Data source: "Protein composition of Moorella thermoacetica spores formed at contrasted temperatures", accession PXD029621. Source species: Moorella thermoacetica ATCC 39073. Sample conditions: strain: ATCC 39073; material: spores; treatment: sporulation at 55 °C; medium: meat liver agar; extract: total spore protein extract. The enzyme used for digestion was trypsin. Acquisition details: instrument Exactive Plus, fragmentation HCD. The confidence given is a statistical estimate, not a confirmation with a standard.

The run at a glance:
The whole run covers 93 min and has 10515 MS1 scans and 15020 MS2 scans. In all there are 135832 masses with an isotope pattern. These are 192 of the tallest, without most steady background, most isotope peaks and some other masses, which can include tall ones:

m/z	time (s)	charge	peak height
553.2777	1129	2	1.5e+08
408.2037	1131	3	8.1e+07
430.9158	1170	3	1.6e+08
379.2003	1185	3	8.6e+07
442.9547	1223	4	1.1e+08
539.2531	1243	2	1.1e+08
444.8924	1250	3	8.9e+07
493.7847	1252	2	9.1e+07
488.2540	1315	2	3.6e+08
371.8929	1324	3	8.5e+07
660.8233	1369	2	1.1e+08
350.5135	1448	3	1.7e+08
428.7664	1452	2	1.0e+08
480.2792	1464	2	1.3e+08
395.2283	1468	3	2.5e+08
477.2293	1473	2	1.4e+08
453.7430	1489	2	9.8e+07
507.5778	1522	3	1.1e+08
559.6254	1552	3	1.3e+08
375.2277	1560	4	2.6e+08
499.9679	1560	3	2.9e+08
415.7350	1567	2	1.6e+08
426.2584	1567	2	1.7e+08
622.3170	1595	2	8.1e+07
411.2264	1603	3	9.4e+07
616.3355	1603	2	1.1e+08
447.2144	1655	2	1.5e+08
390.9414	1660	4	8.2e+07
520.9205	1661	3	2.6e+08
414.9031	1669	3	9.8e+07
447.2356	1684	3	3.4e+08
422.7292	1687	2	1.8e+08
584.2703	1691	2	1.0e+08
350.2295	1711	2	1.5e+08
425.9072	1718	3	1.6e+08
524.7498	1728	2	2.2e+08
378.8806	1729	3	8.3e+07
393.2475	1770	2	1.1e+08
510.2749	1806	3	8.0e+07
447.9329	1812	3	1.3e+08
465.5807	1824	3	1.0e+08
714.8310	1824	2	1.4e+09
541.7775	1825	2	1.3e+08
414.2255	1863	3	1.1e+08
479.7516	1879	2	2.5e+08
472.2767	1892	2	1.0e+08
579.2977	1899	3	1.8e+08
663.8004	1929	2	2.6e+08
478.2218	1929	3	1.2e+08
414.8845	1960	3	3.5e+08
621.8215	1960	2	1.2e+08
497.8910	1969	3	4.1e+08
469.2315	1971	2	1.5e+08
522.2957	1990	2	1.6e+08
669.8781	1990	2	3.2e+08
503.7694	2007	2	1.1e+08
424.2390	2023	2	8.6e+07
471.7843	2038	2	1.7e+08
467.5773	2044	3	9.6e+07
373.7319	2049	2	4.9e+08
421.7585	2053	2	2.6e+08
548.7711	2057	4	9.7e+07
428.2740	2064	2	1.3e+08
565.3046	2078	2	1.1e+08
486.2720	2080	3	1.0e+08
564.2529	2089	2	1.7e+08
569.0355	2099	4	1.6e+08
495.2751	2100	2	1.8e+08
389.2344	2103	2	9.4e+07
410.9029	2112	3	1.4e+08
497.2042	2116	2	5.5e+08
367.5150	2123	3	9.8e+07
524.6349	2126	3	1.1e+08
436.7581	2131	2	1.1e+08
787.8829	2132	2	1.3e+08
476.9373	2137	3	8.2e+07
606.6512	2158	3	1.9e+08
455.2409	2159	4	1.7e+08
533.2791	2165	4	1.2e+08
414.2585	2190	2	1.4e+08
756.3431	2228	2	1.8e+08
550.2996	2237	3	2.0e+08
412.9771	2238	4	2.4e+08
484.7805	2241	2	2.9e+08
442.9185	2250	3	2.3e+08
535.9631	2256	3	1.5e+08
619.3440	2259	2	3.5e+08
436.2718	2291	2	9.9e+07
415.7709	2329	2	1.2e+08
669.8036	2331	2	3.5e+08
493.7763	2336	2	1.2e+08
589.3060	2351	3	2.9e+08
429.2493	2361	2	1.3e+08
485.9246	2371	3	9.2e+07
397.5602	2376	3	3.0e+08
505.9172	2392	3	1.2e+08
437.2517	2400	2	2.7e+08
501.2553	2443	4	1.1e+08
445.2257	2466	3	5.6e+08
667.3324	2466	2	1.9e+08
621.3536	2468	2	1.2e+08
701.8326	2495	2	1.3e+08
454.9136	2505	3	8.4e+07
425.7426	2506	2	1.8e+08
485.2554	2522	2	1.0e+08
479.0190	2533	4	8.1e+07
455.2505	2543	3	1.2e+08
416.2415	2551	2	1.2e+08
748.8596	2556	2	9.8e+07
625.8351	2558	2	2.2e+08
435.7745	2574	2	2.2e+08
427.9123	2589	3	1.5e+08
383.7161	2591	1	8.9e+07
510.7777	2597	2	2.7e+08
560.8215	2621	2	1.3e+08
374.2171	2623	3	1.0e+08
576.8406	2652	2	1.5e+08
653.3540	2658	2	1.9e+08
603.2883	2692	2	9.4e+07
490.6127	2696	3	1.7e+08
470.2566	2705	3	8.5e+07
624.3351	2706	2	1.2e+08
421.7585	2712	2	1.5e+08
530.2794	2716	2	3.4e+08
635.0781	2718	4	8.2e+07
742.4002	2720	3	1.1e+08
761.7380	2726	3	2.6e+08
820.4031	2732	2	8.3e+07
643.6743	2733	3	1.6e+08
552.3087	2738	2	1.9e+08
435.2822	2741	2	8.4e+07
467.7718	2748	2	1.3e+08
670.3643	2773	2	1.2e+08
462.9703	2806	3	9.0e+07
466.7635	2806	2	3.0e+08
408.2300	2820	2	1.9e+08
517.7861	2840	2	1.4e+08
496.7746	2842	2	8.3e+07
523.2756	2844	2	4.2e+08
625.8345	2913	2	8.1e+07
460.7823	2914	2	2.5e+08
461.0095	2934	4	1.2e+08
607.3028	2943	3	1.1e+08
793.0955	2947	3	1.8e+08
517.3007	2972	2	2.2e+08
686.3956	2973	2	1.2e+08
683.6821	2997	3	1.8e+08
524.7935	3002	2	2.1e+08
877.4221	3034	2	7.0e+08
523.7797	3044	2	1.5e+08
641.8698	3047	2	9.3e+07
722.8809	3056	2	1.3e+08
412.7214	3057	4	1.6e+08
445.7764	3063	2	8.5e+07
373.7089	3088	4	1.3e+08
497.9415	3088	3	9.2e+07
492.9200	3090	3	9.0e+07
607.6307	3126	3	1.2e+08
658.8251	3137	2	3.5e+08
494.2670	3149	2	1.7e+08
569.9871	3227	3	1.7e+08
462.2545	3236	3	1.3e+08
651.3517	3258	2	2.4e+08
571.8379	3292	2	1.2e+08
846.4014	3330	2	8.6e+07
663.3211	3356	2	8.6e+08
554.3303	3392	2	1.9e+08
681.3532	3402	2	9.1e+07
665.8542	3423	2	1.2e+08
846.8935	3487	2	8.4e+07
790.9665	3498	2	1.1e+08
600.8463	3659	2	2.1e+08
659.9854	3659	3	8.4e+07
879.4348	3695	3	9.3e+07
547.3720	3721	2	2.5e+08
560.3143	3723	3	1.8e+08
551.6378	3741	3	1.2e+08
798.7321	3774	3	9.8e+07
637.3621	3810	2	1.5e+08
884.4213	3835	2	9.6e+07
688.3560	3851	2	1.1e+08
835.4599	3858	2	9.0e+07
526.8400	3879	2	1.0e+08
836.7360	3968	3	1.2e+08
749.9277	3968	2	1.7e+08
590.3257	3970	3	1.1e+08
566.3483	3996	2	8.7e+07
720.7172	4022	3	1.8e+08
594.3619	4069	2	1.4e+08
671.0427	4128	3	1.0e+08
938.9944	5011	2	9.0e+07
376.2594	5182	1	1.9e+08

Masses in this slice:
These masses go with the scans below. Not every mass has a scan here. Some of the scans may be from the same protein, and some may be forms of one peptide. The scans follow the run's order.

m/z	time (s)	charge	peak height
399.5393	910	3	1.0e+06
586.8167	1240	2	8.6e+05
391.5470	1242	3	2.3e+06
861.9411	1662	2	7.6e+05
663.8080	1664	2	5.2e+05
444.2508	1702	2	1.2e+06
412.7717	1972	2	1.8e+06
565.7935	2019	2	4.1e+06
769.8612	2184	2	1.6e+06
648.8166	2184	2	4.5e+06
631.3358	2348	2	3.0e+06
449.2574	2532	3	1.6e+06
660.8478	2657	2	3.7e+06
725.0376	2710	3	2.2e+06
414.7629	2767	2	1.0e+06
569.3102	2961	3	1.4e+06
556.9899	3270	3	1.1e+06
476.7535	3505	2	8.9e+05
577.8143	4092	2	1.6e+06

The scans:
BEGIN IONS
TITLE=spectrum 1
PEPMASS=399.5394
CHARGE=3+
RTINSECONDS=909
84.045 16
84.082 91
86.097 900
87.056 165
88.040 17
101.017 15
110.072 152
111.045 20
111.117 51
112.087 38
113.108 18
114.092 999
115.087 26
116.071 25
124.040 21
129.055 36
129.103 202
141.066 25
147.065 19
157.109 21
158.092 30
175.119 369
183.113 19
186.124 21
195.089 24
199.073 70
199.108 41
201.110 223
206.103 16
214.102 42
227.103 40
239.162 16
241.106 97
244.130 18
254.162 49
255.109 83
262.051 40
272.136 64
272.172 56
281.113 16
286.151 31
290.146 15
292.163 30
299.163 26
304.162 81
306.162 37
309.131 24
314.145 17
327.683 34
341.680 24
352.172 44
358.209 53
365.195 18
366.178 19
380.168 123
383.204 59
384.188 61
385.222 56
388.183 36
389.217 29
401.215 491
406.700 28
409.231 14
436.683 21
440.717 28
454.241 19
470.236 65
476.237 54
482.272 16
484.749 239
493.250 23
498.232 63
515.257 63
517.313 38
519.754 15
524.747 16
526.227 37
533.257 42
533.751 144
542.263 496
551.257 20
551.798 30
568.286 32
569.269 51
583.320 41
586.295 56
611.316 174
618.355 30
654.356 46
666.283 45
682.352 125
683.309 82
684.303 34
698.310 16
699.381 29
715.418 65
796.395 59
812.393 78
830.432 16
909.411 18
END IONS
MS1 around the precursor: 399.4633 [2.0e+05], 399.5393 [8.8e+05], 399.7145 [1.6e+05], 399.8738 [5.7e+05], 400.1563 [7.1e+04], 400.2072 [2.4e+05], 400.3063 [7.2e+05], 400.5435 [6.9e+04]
Peak annotations:
mz,ion
175.119,y1 +R
304.162,y2 +E
401.215,y3 +P
201.110,y3^2
515.257,y4 +N
586.295,y5 +A
812.393,y7 +PE
406.700,y7^2
484.749,y8^2 +R
542.263,y9^2 +D
385.222,b3 +IDR
482.272,b4 +P
611.316,b5 +E
306.162,b5^2
682.352,b6 +A
341.680,b6^2
796.395,b7 +N
157.109,y1-H2O
158.092,y1-NH3
286.151,y2-H2O
383.204,y3-H2O
384.188,y3-NH3
498.232,y4-NH3
568.286,y5-H2O
569.269,y5-NH3
698.310,y6-NH3
476.237,y8-NH3^2
533.257,y9-H2O^2
533.751,y9-NH3^2
583.320,a5
654.356,a6
199.108,internal PE-CO
227.103,internal PE
254.162,internal RP
272.136,internal DR
454.241,internal RPEA
84.045,imm E-H2O
86.097,imm L/I
87.056,imm N
88.040,imm D
112.087,imm R-NH3
Suggested sequence: IDRPEANPER (firm, 99%)

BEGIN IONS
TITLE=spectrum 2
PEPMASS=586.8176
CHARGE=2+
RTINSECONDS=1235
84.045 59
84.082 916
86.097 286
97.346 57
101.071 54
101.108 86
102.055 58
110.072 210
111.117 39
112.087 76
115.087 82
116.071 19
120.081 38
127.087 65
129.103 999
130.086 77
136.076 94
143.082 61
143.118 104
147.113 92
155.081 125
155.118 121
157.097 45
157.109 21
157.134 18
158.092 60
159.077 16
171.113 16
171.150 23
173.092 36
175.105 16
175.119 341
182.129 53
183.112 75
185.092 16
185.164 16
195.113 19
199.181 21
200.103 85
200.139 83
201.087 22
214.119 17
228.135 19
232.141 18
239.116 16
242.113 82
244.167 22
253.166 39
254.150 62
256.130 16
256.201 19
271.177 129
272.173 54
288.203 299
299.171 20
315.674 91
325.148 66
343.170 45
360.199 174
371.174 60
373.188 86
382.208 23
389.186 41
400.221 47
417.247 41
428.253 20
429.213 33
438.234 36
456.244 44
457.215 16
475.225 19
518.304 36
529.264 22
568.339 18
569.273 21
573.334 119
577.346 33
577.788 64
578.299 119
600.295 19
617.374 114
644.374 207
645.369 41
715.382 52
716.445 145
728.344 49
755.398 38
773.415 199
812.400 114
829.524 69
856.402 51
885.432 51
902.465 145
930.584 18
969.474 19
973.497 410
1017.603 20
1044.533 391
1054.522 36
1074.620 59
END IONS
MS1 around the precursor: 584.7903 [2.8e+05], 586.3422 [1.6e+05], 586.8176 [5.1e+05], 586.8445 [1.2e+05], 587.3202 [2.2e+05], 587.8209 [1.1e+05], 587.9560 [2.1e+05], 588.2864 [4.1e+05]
Peak annotations:
mz,ion
175.119,y1 +R
288.203,y2 +I
417.247,y3 +E
573.334,y5 +GV
644.374,y6 +A
773.415,y7 +E
902.465,y8 +E
973.497,y9 +A
1044.533,y10 +A
200.139,b2 +KA
271.177,b3 +A
400.221,b4 +E
529.264,b5 +E
600.295,b6 +A
885.432,b9 +GVE
157.109,y1-H2O
158.092,y1-NH3
755.398,y7-H2O
182.129,b2-H2O
183.112,b2-NH3
253.166,b3-H2O
254.150,b3-NH3
382.208,b4-H2O
256.130,b5-H2O^2
101.108,a1
578.299,prec-NH3^2
228.135,internal AGV
84.045,imm E-H2O
84.082,imm K-NH3
86.097,imm L/I
102.055,imm E
112.087,imm R-NH3
Suggested sequence: KAAEEAGVEIR (firm, 99%)

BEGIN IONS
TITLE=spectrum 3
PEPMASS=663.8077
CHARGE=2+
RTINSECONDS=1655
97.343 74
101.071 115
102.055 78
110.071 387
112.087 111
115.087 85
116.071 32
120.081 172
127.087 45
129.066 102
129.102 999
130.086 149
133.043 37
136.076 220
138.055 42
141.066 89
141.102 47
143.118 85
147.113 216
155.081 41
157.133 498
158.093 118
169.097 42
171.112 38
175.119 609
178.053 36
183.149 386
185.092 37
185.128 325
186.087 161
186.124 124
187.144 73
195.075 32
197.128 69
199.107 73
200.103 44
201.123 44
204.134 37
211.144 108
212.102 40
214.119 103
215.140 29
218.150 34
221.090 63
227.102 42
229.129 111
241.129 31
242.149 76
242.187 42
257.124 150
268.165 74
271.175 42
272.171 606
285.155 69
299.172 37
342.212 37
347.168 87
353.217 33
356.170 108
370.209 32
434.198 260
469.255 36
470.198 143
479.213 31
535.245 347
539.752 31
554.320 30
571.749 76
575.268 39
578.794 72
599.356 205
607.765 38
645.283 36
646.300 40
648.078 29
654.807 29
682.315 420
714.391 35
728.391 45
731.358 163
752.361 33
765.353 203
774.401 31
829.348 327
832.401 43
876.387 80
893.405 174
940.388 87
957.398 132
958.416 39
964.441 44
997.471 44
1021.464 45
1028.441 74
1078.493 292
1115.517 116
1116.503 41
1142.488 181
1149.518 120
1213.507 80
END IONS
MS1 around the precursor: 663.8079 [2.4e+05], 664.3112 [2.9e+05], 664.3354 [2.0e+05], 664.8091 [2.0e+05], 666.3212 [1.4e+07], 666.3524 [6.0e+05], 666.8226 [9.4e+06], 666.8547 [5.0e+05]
Peak annotations:
mz,ion
175.119,y1 +R
347.168,y3 +GD
434.198,y4 +S
535.245,y5 +T
682.315,y6 +F
829.348,y7 +M[+15.9949]
957.398,y8 +Q
479.213,y8^2
1028.441,y9 +A
1142.488,y11 +GG
571.749,y11^2
1213.507,y12 +A
185.128,b2 +IA
242.149,b3 +G
299.172,b4 +G
370.209,b5 +A
893.405,b9
158.093,y1-NH3
765.353,y7-CH4SO
940.388,y8-NH3
470.198,y8-H2O^2
964.441,y9-CH4SO
1021.464,y10-CH4SO
1078.493,y11-CH4SO
539.752,y11-CH4SO^2
876.387,b9-NH3
157.133,a2
271.175,a4
342.212,a5
654.807,prec-H2O^2
186.087,internal AGG
257.124,internal GAQ
101.071,imm Q
112.087,imm R-NH3
120.081,imm F
Suggested sequence: IAGGAQM[+15.9949]FTSGDR (firm, 99%)

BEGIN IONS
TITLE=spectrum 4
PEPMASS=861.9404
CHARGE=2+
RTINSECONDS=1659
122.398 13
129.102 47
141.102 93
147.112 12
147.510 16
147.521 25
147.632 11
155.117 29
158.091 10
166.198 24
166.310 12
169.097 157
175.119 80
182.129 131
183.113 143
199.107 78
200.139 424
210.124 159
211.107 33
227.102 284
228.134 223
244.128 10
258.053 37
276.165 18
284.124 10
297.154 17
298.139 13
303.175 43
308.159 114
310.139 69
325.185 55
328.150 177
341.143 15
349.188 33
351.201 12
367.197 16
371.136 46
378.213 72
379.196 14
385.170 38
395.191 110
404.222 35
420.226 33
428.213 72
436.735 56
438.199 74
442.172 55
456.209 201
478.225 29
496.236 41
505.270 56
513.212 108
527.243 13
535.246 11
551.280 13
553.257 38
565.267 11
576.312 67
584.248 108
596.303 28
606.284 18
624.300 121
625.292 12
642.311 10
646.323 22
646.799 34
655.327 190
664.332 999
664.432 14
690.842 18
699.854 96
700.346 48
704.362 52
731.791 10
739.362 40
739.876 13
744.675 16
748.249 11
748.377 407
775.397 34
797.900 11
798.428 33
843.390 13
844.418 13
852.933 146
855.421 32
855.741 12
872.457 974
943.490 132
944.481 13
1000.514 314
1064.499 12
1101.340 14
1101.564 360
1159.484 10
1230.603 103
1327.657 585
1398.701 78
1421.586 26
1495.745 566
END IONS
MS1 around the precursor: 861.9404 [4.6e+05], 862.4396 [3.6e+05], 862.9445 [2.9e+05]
Peak annotations:
mz,ion
175.119,y1 +R
276.165,y2 +T
404.222,y4 +GA
505.270,y5 +T
576.312,y6 +A
704.362,y7 +Q
775.397,y8 +A
872.457,y9 +P
436.735,y9^2
943.490,y10 +A
1000.514,y11 +G
1101.564,y12 +T
551.280,y12^2
1230.603,y13 +E
1327.657,y14 +P
664.332,y14^2
1398.701,y15 +A
699.854,y15^2
1495.745,y16 +P
748.377,y16^2
797.900,y17^2 +V
228.134,b2 +QV
325.185,b3 +P
158.091,y1-NH3
855.421,y9-NH3
428.213,y9-NH3^2
655.327,y14-H2O^2
690.842,y15-H2O^2
739.362,y16-H2O^2
739.876,y16-NH3^2
210.124,b2-H2O
211.107,b2-NH3
308.159,b3-NH3
378.213,b4-H2O
379.196,b4-NH3
200.139,a2
852.933,prec-H2O^2
141.102,internal PA-CO
169.097,internal PA
199.107,internal PE-CO
227.102,internal PE
297.154,internal PAQ
298.139,internal APE
310.139,internal PET-H2O
328.150,internal PET
385.170,internal PETG
395.191,internal PAPE
456.209,internal PETGA
496.236,internal PAPET
553.257,internal PAPETG
Suggested sequence: QVPAPETGAPAQATGATR (firm, 99%)

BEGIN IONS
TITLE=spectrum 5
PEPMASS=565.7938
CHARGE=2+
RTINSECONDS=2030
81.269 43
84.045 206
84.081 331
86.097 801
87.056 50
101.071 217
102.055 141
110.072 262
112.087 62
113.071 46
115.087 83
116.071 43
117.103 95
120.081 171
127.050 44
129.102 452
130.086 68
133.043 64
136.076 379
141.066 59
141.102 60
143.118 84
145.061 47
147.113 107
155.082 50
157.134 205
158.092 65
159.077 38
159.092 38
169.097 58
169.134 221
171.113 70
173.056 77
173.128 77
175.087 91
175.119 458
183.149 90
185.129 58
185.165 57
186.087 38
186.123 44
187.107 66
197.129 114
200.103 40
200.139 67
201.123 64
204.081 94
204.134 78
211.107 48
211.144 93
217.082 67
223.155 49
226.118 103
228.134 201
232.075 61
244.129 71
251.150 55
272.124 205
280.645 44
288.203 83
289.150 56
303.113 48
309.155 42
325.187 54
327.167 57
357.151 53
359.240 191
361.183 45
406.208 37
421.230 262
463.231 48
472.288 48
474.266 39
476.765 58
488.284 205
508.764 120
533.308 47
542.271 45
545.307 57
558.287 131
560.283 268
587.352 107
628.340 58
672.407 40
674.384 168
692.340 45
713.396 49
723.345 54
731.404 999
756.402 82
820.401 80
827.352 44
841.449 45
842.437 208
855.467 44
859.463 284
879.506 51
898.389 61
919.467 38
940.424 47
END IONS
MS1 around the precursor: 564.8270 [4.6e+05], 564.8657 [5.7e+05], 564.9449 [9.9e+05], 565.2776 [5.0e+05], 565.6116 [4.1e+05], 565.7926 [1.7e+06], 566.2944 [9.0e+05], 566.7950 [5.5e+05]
Peak annotations:
mz,ion
175.119,y1 +R
288.203,y2 +L
359.240,y3 +A
488.284,y4 +E
587.352,y5 +V
674.384,y6 +S
731.404,y7 +G
859.463,y8 +Q
173.056,b2 +GD
272.124,b3 +V
158.092,y1-NH3
713.396,y7-H2O
841.449,y8-H2O
842.437,y8-NH3
421.230,y8-H2O^2
145.061,a2
244.129,a3
84.045,imm E-H2O
86.097,imm L/I
101.071,imm Q
102.055,imm E
112.087,imm R-NH3
Suggested sequence: GDVQGSVEALR (firm, 99%)

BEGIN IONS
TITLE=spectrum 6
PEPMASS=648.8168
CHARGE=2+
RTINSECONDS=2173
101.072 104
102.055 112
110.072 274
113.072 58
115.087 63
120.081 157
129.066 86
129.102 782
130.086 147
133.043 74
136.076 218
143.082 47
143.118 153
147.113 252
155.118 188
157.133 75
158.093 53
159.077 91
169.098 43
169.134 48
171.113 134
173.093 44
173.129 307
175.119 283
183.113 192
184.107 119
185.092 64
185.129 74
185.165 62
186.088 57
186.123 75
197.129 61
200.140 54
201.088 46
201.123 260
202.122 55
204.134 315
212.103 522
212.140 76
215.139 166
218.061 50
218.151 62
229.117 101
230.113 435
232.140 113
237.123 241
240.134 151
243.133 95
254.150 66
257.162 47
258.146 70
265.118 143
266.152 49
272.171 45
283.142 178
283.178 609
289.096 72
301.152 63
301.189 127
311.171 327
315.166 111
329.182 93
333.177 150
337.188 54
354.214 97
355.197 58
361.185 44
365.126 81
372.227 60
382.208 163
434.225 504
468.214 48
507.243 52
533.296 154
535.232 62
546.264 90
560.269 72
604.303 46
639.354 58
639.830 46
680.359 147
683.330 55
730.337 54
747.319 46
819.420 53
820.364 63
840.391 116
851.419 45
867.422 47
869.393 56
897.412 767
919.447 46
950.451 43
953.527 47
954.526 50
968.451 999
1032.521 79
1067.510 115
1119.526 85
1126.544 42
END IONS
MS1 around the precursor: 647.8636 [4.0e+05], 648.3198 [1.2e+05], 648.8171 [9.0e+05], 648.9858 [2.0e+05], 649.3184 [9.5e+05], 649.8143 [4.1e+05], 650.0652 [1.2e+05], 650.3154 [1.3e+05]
Peak annotations:
mz,ion
147.113,y1 +K
204.134,y2 +G
333.177,y3 +E
434.225,y4 +T
533.296,y5 +V
680.359,y6 +F
840.391,y7 +C[+57.0215]
897.412,y8 +G
968.451,y9 +A
1067.510,y10 +V
129.066,b2 +AG
230.113,b3 +T
329.182,b4 +V
129.102,y1-H2O
130.086,y1-NH3
186.123,y2-H2O
315.166,y3-H2O
212.103,b3-H2O
311.171,b4-H2O
382.208,b5-H2O
101.072,a2
301.189,a4
143.118,internal VA-CO
159.077,internal GT
171.113,internal VA
173.129,internal TV-CO
183.113,internal TV-H2O
201.123,internal TV
218.061,internal GC[+57.0215]
240.134,internal GTV-H2O
258.146,internal GTV
289.096,internal AGC[+57.0215]
365.126,internal GC[+57.0215]F
102.055,imm E
120.081,imm F
133.043,imm C(cam)
Suggested sequence: AGTVAGC[+57.0215]FVTEGK (firm, 99%)

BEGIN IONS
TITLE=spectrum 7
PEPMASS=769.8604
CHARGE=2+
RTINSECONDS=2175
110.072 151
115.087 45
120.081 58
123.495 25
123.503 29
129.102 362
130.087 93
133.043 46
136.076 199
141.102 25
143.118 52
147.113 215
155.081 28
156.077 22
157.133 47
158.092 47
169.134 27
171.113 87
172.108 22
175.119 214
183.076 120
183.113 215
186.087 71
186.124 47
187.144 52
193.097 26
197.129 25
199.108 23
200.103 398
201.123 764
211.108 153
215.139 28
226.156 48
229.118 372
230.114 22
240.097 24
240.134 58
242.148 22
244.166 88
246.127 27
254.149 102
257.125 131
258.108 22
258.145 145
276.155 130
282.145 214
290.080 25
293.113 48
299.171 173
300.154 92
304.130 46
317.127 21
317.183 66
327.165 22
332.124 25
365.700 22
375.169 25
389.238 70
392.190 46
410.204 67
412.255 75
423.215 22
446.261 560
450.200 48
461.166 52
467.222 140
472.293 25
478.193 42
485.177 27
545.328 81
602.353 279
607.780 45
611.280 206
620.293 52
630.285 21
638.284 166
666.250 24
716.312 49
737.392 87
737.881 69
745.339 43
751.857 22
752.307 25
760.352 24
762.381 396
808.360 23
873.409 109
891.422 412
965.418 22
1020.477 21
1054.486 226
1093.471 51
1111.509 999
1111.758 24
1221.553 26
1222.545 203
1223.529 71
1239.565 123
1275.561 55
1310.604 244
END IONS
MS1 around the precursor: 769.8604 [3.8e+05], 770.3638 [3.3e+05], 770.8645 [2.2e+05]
Peak annotations:
mz,ion
147.113,y1 +K
276.155,y2 +E
389.238,y3 +L
446.261,y4 +G
545.328,y5 +V
602.353,y6 +G
762.381,y7 +C[+57.0215]
891.422,y8 +E
1054.486,y9 +Y
1111.509,y10 +G
1239.565,y11 +Q
620.293,y11^2
1310.604,y12 +A
229.118,b2 +EV
300.154,b3 +A
129.102,y1-H2O
130.087,y1-NH3
258.145,y2-H2O
873.409,y8-H2O
1221.553,y11-H2O
1222.545,y11-NH3
611.280,y11-H2O^2
211.108,b2-H2O
282.145,b3-H2O
410.204,b4-H2O
467.222,b5-H2O
630.285,b6-H2O
201.123,a2
143.118,internal VA-CO
158.092,internal QG-CO
171.113,internal VA
172.108,internal AQ-CO
186.087,internal QG
200.103,internal AQ
257.125,internal AQG
290.080,internal EC[+57.0215]
293.113,internal YE
299.171,internal VAQ
317.127,internal C[+57.0215]GV
478.193,internal QGYE
133.043,imm C(cam)
136.076,imm Y
Suggested sequence: EVAQGYEC[+57.0215]GVGLEK (firm, 99%)

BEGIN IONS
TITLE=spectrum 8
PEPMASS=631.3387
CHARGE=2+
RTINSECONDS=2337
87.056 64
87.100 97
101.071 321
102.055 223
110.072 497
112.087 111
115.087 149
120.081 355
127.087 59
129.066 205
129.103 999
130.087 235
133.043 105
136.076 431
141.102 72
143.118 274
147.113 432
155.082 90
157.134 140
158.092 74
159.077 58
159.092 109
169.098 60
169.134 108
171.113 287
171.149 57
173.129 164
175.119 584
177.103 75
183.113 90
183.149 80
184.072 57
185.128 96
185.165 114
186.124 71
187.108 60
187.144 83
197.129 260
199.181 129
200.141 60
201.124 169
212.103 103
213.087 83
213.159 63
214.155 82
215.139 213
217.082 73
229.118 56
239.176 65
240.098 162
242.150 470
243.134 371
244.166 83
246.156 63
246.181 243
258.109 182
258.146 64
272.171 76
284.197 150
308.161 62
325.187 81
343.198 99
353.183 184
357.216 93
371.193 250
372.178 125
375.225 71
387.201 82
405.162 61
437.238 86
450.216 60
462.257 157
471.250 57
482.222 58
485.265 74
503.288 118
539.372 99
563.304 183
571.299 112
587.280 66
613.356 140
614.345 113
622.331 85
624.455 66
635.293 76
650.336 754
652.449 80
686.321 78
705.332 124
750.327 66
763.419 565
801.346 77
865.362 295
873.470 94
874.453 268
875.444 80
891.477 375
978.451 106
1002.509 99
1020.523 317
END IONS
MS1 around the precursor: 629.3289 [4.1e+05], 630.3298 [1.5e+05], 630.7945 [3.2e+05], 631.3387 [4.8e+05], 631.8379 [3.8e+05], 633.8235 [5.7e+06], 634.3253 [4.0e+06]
Peak annotations:
mz,ion
147.113,y1 +K
246.181,y2 +V
375.225,y3 +E
462.257,y4 +S
563.304,y5 +T
650.336,y6 +S
763.419,y7 +L
891.477,y8 +Q
1020.523,y9 +E
129.066,b2 +GA
242.150,b3 +L
371.193,b4 +E
129.103,y1-H2O
130.087,y1-NH3
357.216,y3-H2O
873.470,y8-H2O
874.453,y8-NH3
437.238,y8-H2O^2
1002.509,y9-H2O
353.183,b4-H2O
482.222,b5-NH3
101.071,a2
214.155,a3
343.198,a4
622.331,prec-H2O^2
405.162,internal STSE
102.055,imm E
Suggested sequence: GALEQLSTSEVK (good, 90%)

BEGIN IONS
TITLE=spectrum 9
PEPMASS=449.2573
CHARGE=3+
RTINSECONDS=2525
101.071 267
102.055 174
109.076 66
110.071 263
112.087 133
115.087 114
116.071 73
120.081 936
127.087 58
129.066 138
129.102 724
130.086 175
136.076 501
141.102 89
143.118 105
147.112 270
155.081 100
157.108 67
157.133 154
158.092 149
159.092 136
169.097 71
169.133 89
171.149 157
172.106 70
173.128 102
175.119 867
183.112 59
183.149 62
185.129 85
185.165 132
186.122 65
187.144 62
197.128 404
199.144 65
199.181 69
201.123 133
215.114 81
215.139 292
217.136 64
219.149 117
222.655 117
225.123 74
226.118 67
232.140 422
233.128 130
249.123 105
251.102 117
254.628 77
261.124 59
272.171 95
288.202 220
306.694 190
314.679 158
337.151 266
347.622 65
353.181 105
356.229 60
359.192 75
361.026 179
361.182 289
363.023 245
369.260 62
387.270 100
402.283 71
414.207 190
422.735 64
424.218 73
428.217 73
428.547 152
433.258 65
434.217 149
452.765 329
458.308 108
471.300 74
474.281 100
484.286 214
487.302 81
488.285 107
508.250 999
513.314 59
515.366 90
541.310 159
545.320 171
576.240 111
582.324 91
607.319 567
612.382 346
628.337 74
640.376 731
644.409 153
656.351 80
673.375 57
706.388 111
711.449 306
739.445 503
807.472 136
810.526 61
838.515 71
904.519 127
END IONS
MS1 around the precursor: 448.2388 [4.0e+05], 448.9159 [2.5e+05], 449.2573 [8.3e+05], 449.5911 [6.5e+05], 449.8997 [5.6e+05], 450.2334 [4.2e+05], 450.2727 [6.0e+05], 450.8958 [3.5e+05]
Peak annotations:
mz,ion
175.119,y1 +R
232.140,y2 +G
361.182,y3 +E
508.250,y4 +F
254.628,y4^2
607.319,y5 +V
706.388,y6 +V
369.260,b3 +VIR
484.286,b4 +D
541.310,b5 +G
640.376,b6 +V
739.445,b7 +V
838.515,b8 +V
157.108,y1-H2O
158.092,y1-NH3
215.114,y2-NH3
422.735,y8-H2O^2
185.165,a2
513.314,a5
612.382,a6
711.449,a7
102.055,imm E
112.087,imm R-NH3
120.081,imm F
Suggested sequence: VIRDGVVVFEGR (firm, 99%)

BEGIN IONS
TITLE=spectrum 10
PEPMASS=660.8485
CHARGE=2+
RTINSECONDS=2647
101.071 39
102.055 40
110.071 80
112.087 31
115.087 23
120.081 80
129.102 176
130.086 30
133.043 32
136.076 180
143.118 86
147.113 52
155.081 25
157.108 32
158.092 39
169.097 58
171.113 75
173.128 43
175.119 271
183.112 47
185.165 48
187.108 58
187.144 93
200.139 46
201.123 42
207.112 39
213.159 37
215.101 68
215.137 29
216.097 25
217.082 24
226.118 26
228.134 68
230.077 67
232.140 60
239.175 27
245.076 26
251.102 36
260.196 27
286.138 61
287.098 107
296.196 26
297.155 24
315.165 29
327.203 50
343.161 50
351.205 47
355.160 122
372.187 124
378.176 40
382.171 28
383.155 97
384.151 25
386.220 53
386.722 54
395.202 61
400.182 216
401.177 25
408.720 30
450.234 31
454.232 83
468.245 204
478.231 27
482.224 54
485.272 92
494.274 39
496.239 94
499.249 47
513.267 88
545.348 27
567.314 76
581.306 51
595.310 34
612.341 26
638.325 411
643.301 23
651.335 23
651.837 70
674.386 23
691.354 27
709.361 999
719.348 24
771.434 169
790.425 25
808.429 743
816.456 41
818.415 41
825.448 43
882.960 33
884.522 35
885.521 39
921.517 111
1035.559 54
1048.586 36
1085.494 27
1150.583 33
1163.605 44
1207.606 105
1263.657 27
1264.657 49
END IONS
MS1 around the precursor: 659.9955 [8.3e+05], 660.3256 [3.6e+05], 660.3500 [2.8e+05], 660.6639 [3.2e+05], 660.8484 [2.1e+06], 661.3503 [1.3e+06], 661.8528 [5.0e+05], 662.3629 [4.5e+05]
Peak annotations:
mz,ion
175.119,y1 +R
232.140,y2 +G
395.202,y3 +Y
494.274,y4 +V
581.306,y5 +S
638.325,y6 +G
709.361,y7 +A
808.429,y8 +V
921.517,y9 +L
1035.559,y10 +N
1150.583,y11 +D
1207.606,y12 +G
171.113,b2 +IG
286.138,b3 +D
400.182,b4 +N
513.267,b5 +L
157.108,y1-H2O
158.092,y1-NH3
378.176,y3-NH3
691.354,y7-H2O
790.425,y8-H2O
382.171,b4-H2O
383.155,b4-NH3
496.239,b5-NH3
595.310,b6-NH3
143.118,a2
372.187,a4
485.272,a5
651.837,prec-H2O^2
169.097,internal SV-H2O
185.165,internal LV-CO
187.108,internal SV
200.139,internal NL-CO
213.159,internal LV
216.097,internal AGS
228.134,internal NL
230.077,internal DN
287.098,internal GDN
315.165,internal VAGS
327.203,internal NLV
343.161,internal DNL
112.087,imm R-NH3
136.076,imm Y
Suggested sequence: IGDNLVAGSVYGR (firm, 99%)

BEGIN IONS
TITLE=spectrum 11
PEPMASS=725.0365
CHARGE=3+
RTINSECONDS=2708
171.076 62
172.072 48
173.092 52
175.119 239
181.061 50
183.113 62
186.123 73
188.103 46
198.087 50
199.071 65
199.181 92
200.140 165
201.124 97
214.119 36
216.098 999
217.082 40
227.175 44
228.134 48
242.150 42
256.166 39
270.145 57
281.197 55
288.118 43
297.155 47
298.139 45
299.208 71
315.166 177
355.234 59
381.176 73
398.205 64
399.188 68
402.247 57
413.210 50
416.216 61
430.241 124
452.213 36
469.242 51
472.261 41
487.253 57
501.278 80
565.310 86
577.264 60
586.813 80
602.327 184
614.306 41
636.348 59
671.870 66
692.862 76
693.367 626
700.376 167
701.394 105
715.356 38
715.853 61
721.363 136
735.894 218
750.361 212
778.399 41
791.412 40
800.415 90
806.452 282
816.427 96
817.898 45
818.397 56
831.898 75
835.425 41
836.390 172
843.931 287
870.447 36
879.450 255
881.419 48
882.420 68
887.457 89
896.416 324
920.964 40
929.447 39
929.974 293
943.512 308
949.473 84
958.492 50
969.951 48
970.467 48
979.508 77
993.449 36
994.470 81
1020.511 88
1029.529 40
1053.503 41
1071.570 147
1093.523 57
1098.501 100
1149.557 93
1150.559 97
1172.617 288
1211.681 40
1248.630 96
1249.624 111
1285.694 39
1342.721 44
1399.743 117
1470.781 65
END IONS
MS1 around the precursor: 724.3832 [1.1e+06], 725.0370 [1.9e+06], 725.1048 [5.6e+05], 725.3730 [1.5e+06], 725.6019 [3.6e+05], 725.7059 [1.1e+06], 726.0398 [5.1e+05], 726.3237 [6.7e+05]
Peak annotations:
mz,ion
175.119,y1 +R
402.247,y3 +QV
565.310,y4 +Y
636.348,y5 +A
693.367,y6 +G
806.452,y7 +I
943.512,y8 +H
472.261,y8^2
1071.570,y9 +Q
1172.617,y10 +T
586.813,y10^2
1285.694,y11 +I
1342.721,y12 +G
671.870,y12^2
1399.743,y13 +G
700.376,y13^2
1470.781,y14 +A
735.894,y14^2
800.415,y15^2 +E
843.931,y16^2 +S
879.450,y17^2 +A
929.974,y18^2 +T
979.508,y19^2 +V
216.098,b2 +TN
315.166,b3 +V
416.216,b4 +T
487.253,b5 +A
791.412,y15-H2O^2
835.425,y16-NH3^2
870.447,y17-H2O^2
920.964,y18-H2O^2
198.087,b2-H2O
199.071,b2-NH3
297.155,b3-H2O
298.139,b3-NH3
398.205,b4-H2O
399.188,b4-NH3
469.242,b5-H2O
188.103,a2
173.092,internal TA
183.113,internal VT-H2O
186.123,internal NV-CO
200.140,internal QV-CO
201.124,internal VT
214.119,internal NV
217.082,internal SE
228.134,internal QV
242.150,internal IGA
288.118,internal ASE
Suggested sequence: TNVTASEAGGITQHIGAYQVR (firm, 99%)

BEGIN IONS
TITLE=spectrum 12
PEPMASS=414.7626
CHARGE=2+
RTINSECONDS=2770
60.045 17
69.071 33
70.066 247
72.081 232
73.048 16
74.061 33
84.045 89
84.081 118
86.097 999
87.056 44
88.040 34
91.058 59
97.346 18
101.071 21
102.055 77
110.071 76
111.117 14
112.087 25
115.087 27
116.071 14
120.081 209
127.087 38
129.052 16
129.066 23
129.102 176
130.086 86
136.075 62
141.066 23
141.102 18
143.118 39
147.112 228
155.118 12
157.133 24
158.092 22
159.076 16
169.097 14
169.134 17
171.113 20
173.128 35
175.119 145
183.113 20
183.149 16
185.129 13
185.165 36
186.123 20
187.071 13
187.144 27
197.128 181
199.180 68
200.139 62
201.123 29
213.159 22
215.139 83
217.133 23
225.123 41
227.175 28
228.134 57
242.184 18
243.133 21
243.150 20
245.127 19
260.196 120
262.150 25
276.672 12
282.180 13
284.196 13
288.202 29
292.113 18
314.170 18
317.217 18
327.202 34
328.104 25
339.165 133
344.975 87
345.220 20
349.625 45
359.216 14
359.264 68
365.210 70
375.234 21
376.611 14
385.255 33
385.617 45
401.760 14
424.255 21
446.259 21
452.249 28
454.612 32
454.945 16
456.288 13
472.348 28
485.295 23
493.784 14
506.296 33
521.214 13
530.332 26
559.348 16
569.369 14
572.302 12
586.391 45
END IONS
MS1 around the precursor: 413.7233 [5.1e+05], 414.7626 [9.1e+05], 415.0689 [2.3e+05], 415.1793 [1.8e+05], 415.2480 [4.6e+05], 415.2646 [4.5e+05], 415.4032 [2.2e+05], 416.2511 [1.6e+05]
Peak annotations:
mz,ion
147.112,y1 +K
260.196,y2 +I
359.264,y3 +V
472.348,y4 +L
586.391,y5 +N
243.133,b2 +EL
129.102,y1-H2O
130.086,y1-NH3
242.184,y2-H2O
569.369,y5-NH3
225.123,b2-H2O
339.165,b3-H2O
452.249,b4-H2O
102.055,a1
215.139,a2
185.165,internal LV-CO
200.139,internal LN-CO
213.159,internal LV
228.134,internal LN
327.202,internal NLV
72.081,imm V
84.045,imm E-H2O
84.081,imm K-NH3
86.097,imm L/I
87.056,imm N
Suggested sequence: ELNLVIK (firm, 99%)

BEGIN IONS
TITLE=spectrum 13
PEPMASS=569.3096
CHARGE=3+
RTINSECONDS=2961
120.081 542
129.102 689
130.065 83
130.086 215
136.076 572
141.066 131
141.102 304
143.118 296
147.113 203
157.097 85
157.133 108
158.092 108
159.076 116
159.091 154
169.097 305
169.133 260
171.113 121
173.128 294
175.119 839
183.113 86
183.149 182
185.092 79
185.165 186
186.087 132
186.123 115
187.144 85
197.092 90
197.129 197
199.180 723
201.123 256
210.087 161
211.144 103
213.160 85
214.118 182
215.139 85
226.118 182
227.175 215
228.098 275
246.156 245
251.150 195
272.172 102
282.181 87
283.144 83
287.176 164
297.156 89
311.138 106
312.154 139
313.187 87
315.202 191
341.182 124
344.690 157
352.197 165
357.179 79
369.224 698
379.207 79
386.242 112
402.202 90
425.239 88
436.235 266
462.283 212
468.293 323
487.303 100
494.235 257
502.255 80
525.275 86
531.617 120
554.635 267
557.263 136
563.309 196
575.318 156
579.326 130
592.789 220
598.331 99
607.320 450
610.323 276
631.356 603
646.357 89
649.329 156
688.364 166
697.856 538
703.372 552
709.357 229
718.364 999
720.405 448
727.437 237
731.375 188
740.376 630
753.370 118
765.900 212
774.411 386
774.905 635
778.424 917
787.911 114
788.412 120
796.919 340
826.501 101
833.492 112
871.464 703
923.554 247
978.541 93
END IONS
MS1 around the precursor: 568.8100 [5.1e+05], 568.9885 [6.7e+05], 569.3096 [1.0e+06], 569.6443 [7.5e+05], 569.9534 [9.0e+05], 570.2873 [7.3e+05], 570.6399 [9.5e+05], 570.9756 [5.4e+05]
Peak annotations: no ion series assigned
Suggested sequence: unknown

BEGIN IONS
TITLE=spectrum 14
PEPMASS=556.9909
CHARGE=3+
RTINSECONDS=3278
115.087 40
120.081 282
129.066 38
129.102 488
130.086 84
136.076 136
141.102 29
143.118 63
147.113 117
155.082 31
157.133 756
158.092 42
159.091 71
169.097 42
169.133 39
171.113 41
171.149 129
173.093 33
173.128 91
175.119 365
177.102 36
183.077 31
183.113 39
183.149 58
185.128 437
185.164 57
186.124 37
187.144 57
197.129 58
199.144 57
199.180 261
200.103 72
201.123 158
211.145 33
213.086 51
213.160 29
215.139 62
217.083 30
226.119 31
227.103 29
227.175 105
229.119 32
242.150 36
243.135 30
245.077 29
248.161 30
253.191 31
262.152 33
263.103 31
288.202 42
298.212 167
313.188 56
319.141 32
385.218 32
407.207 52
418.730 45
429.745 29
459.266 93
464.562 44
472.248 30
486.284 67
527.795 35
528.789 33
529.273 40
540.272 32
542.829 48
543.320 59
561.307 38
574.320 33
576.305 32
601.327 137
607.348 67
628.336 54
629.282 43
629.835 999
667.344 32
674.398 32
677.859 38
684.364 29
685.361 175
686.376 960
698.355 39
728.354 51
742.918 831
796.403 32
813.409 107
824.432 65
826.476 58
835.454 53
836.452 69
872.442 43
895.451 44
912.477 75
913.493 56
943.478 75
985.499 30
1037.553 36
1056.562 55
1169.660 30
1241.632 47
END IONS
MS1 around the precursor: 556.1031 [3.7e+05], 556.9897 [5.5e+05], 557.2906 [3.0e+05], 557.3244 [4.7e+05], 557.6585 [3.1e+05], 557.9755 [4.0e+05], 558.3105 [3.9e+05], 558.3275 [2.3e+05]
Peak annotations:
mz,ion
175.119,y1 +R
459.266,y4 +ANV
685.361,y6 +PE
527.795,y9^2 +NVR
601.327,y10^2 +F
629.835,y11^2 +G
686.376,y12^2 +I
742.918,y13^2 +I
185.128,b2 +AI
298.212,b3 +I
158.092,y1-NH3
824.432,y7-NH3
1037.553,y9-NH3
1241.632,y11-NH3
677.859,y12-NH3^2
157.133,a2
143.118,internal IG-CO
171.113,internal IG
199.180,internal II-CO
227.103,internal PE
227.175,internal II
319.141,internal GFN
120.081,imm F
Suggested sequence: AIIIGFNVRPEANVR (firm, 99%)

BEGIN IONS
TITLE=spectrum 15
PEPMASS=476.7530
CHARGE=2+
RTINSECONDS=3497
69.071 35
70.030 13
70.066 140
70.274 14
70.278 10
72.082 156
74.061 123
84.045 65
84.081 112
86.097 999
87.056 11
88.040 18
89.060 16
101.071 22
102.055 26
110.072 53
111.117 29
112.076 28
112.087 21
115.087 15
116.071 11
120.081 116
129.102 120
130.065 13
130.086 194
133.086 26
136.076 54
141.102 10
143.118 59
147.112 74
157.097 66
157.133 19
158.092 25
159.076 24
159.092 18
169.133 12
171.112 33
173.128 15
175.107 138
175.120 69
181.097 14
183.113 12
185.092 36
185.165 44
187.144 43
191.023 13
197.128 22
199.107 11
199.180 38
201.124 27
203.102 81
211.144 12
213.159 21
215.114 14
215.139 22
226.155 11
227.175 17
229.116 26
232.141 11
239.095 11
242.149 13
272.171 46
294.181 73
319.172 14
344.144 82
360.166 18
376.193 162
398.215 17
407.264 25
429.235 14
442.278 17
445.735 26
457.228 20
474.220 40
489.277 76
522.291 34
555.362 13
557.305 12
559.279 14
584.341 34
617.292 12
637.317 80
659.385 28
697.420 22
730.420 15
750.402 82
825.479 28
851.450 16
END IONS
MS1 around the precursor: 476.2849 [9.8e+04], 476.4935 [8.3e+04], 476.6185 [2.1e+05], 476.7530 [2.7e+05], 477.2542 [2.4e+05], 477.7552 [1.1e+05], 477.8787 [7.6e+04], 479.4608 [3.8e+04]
Peak annotations:
mz,ion
147.112,y1 +K
294.181,y2 +F
407.264,y3 +L
522.291,y4 +D
637.317,y5 +D
750.402,y6 +L
851.450,y7 +T
203.102,b2 +TT
129.102,y1-H2O
130.086,y1-NH3
185.092,b2-H2O
74.061,a1
175.107,a2
187.144,internal TL-CO
197.128,internal TL-H2O
201.124,internal LD-CO
215.139,internal TL
229.116,internal LD
344.144,internal LDD
457.228,internal LDDL
84.081,imm K-NH3
86.097,imm L/I
88.040,imm D
120.081,imm F
Suggested sequence: TTLDDLFK (firm, 99%)

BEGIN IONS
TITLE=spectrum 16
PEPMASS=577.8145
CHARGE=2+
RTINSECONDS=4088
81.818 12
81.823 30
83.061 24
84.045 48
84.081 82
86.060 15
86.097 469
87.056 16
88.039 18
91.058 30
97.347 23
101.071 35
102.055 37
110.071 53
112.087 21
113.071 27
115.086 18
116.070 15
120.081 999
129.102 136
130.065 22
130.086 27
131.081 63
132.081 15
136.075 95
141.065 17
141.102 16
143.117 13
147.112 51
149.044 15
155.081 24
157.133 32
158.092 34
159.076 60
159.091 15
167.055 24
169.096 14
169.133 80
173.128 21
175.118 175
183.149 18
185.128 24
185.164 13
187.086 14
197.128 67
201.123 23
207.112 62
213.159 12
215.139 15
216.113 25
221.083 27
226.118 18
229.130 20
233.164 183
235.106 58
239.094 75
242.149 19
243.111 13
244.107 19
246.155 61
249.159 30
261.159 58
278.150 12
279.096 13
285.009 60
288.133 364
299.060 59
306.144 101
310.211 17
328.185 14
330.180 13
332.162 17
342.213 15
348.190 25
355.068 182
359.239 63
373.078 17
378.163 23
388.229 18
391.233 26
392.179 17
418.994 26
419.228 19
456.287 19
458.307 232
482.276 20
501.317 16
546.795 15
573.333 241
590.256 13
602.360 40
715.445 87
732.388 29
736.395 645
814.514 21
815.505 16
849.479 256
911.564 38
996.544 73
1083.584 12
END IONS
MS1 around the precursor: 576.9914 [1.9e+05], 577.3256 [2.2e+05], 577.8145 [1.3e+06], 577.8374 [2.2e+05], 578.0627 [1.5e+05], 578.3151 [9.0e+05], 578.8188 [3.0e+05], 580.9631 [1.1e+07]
Peak annotations:
mz,ion
175.118,y1 +R
246.155,y2 +A
359.239,y3 +L
458.307,y4 +V
573.333,y5 +D
736.395,y6 +Y
849.479,y7 +L
996.544,y8 +F
1083.584,y9 +S
159.076,b2 +AS
306.144,b3 +F
419.228,b4 +L
158.092,y1-NH3
229.130,y2-NH3
342.213,y3-NH3
141.065,b2-H2O
288.133,b3-H2O
131.081,a2
278.150,a3
391.233,a4
157.133,internal LA-CO
185.128,internal LA
185.164,internal VL-CO
207.112,internal SF-CO
213.159,internal VL
233.164,internal FL-CO
235.106,internal SF
261.159,internal FL
279.096,internal YD
328.185,internal DVL
330.180,internal SFL-H2O
348.190,internal SFL
378.163,internal YDV
392.179,internal LYD
86.097,imm L/I
88.039,imm D
112.087,imm R-NH3
120.081,imm F
136.075,imm Y
Suggested sequence: ASFLYDVLAR (firm, 99%)

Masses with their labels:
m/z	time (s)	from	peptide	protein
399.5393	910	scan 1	IDRPEANPER	infB
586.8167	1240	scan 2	KAAEEAGVEIR	infB
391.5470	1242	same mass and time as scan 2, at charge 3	KAAEEAGVEIR	infB
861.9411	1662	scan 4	QVPAPETGAPAQATGATR	infB
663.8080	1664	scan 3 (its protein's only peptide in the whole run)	IAGGAQM[+15.9949]FTSGDR	cheD (rests on one peptide)
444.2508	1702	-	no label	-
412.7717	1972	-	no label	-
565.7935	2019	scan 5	GDVQGSVEALR	infB
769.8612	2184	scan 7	EVAQGYEC[+57.0215]GVGLEK	infB
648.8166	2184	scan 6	AGTVAGC[+57.0215]FVTEGK	infB
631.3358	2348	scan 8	GALEQLSTSEVK	infB
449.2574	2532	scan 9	VIRDGVVVFEGR	infB
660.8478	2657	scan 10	IGDNLVAGSVYGR	infB
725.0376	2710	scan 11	TNVTASEAGGITQHIGAYQVR	infB
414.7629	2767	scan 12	ELNLVIK	infB
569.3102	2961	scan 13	no label	-
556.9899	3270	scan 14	AIIIGFNVRPEANVR	infB
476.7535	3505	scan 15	TTLDDLFK	infB
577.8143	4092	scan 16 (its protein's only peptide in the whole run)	ASFLYDVLAR	DNA polymerase, beta-like region (Q2RIM9) (rests on one peptide)

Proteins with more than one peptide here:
- Scans 1, 2, 4, 5, 6, 7, 8, 9, 10, 11, 12, 14 and 15: 13 peptides of Translation initiation factor IF-2 (infB, Q2RJM5). These scans cover residues 93-110, 428-448, 514-523, 607-619, 686-693, 702-731, 755-780, 823-835, 844-855 and 868-881 of its 903 residues.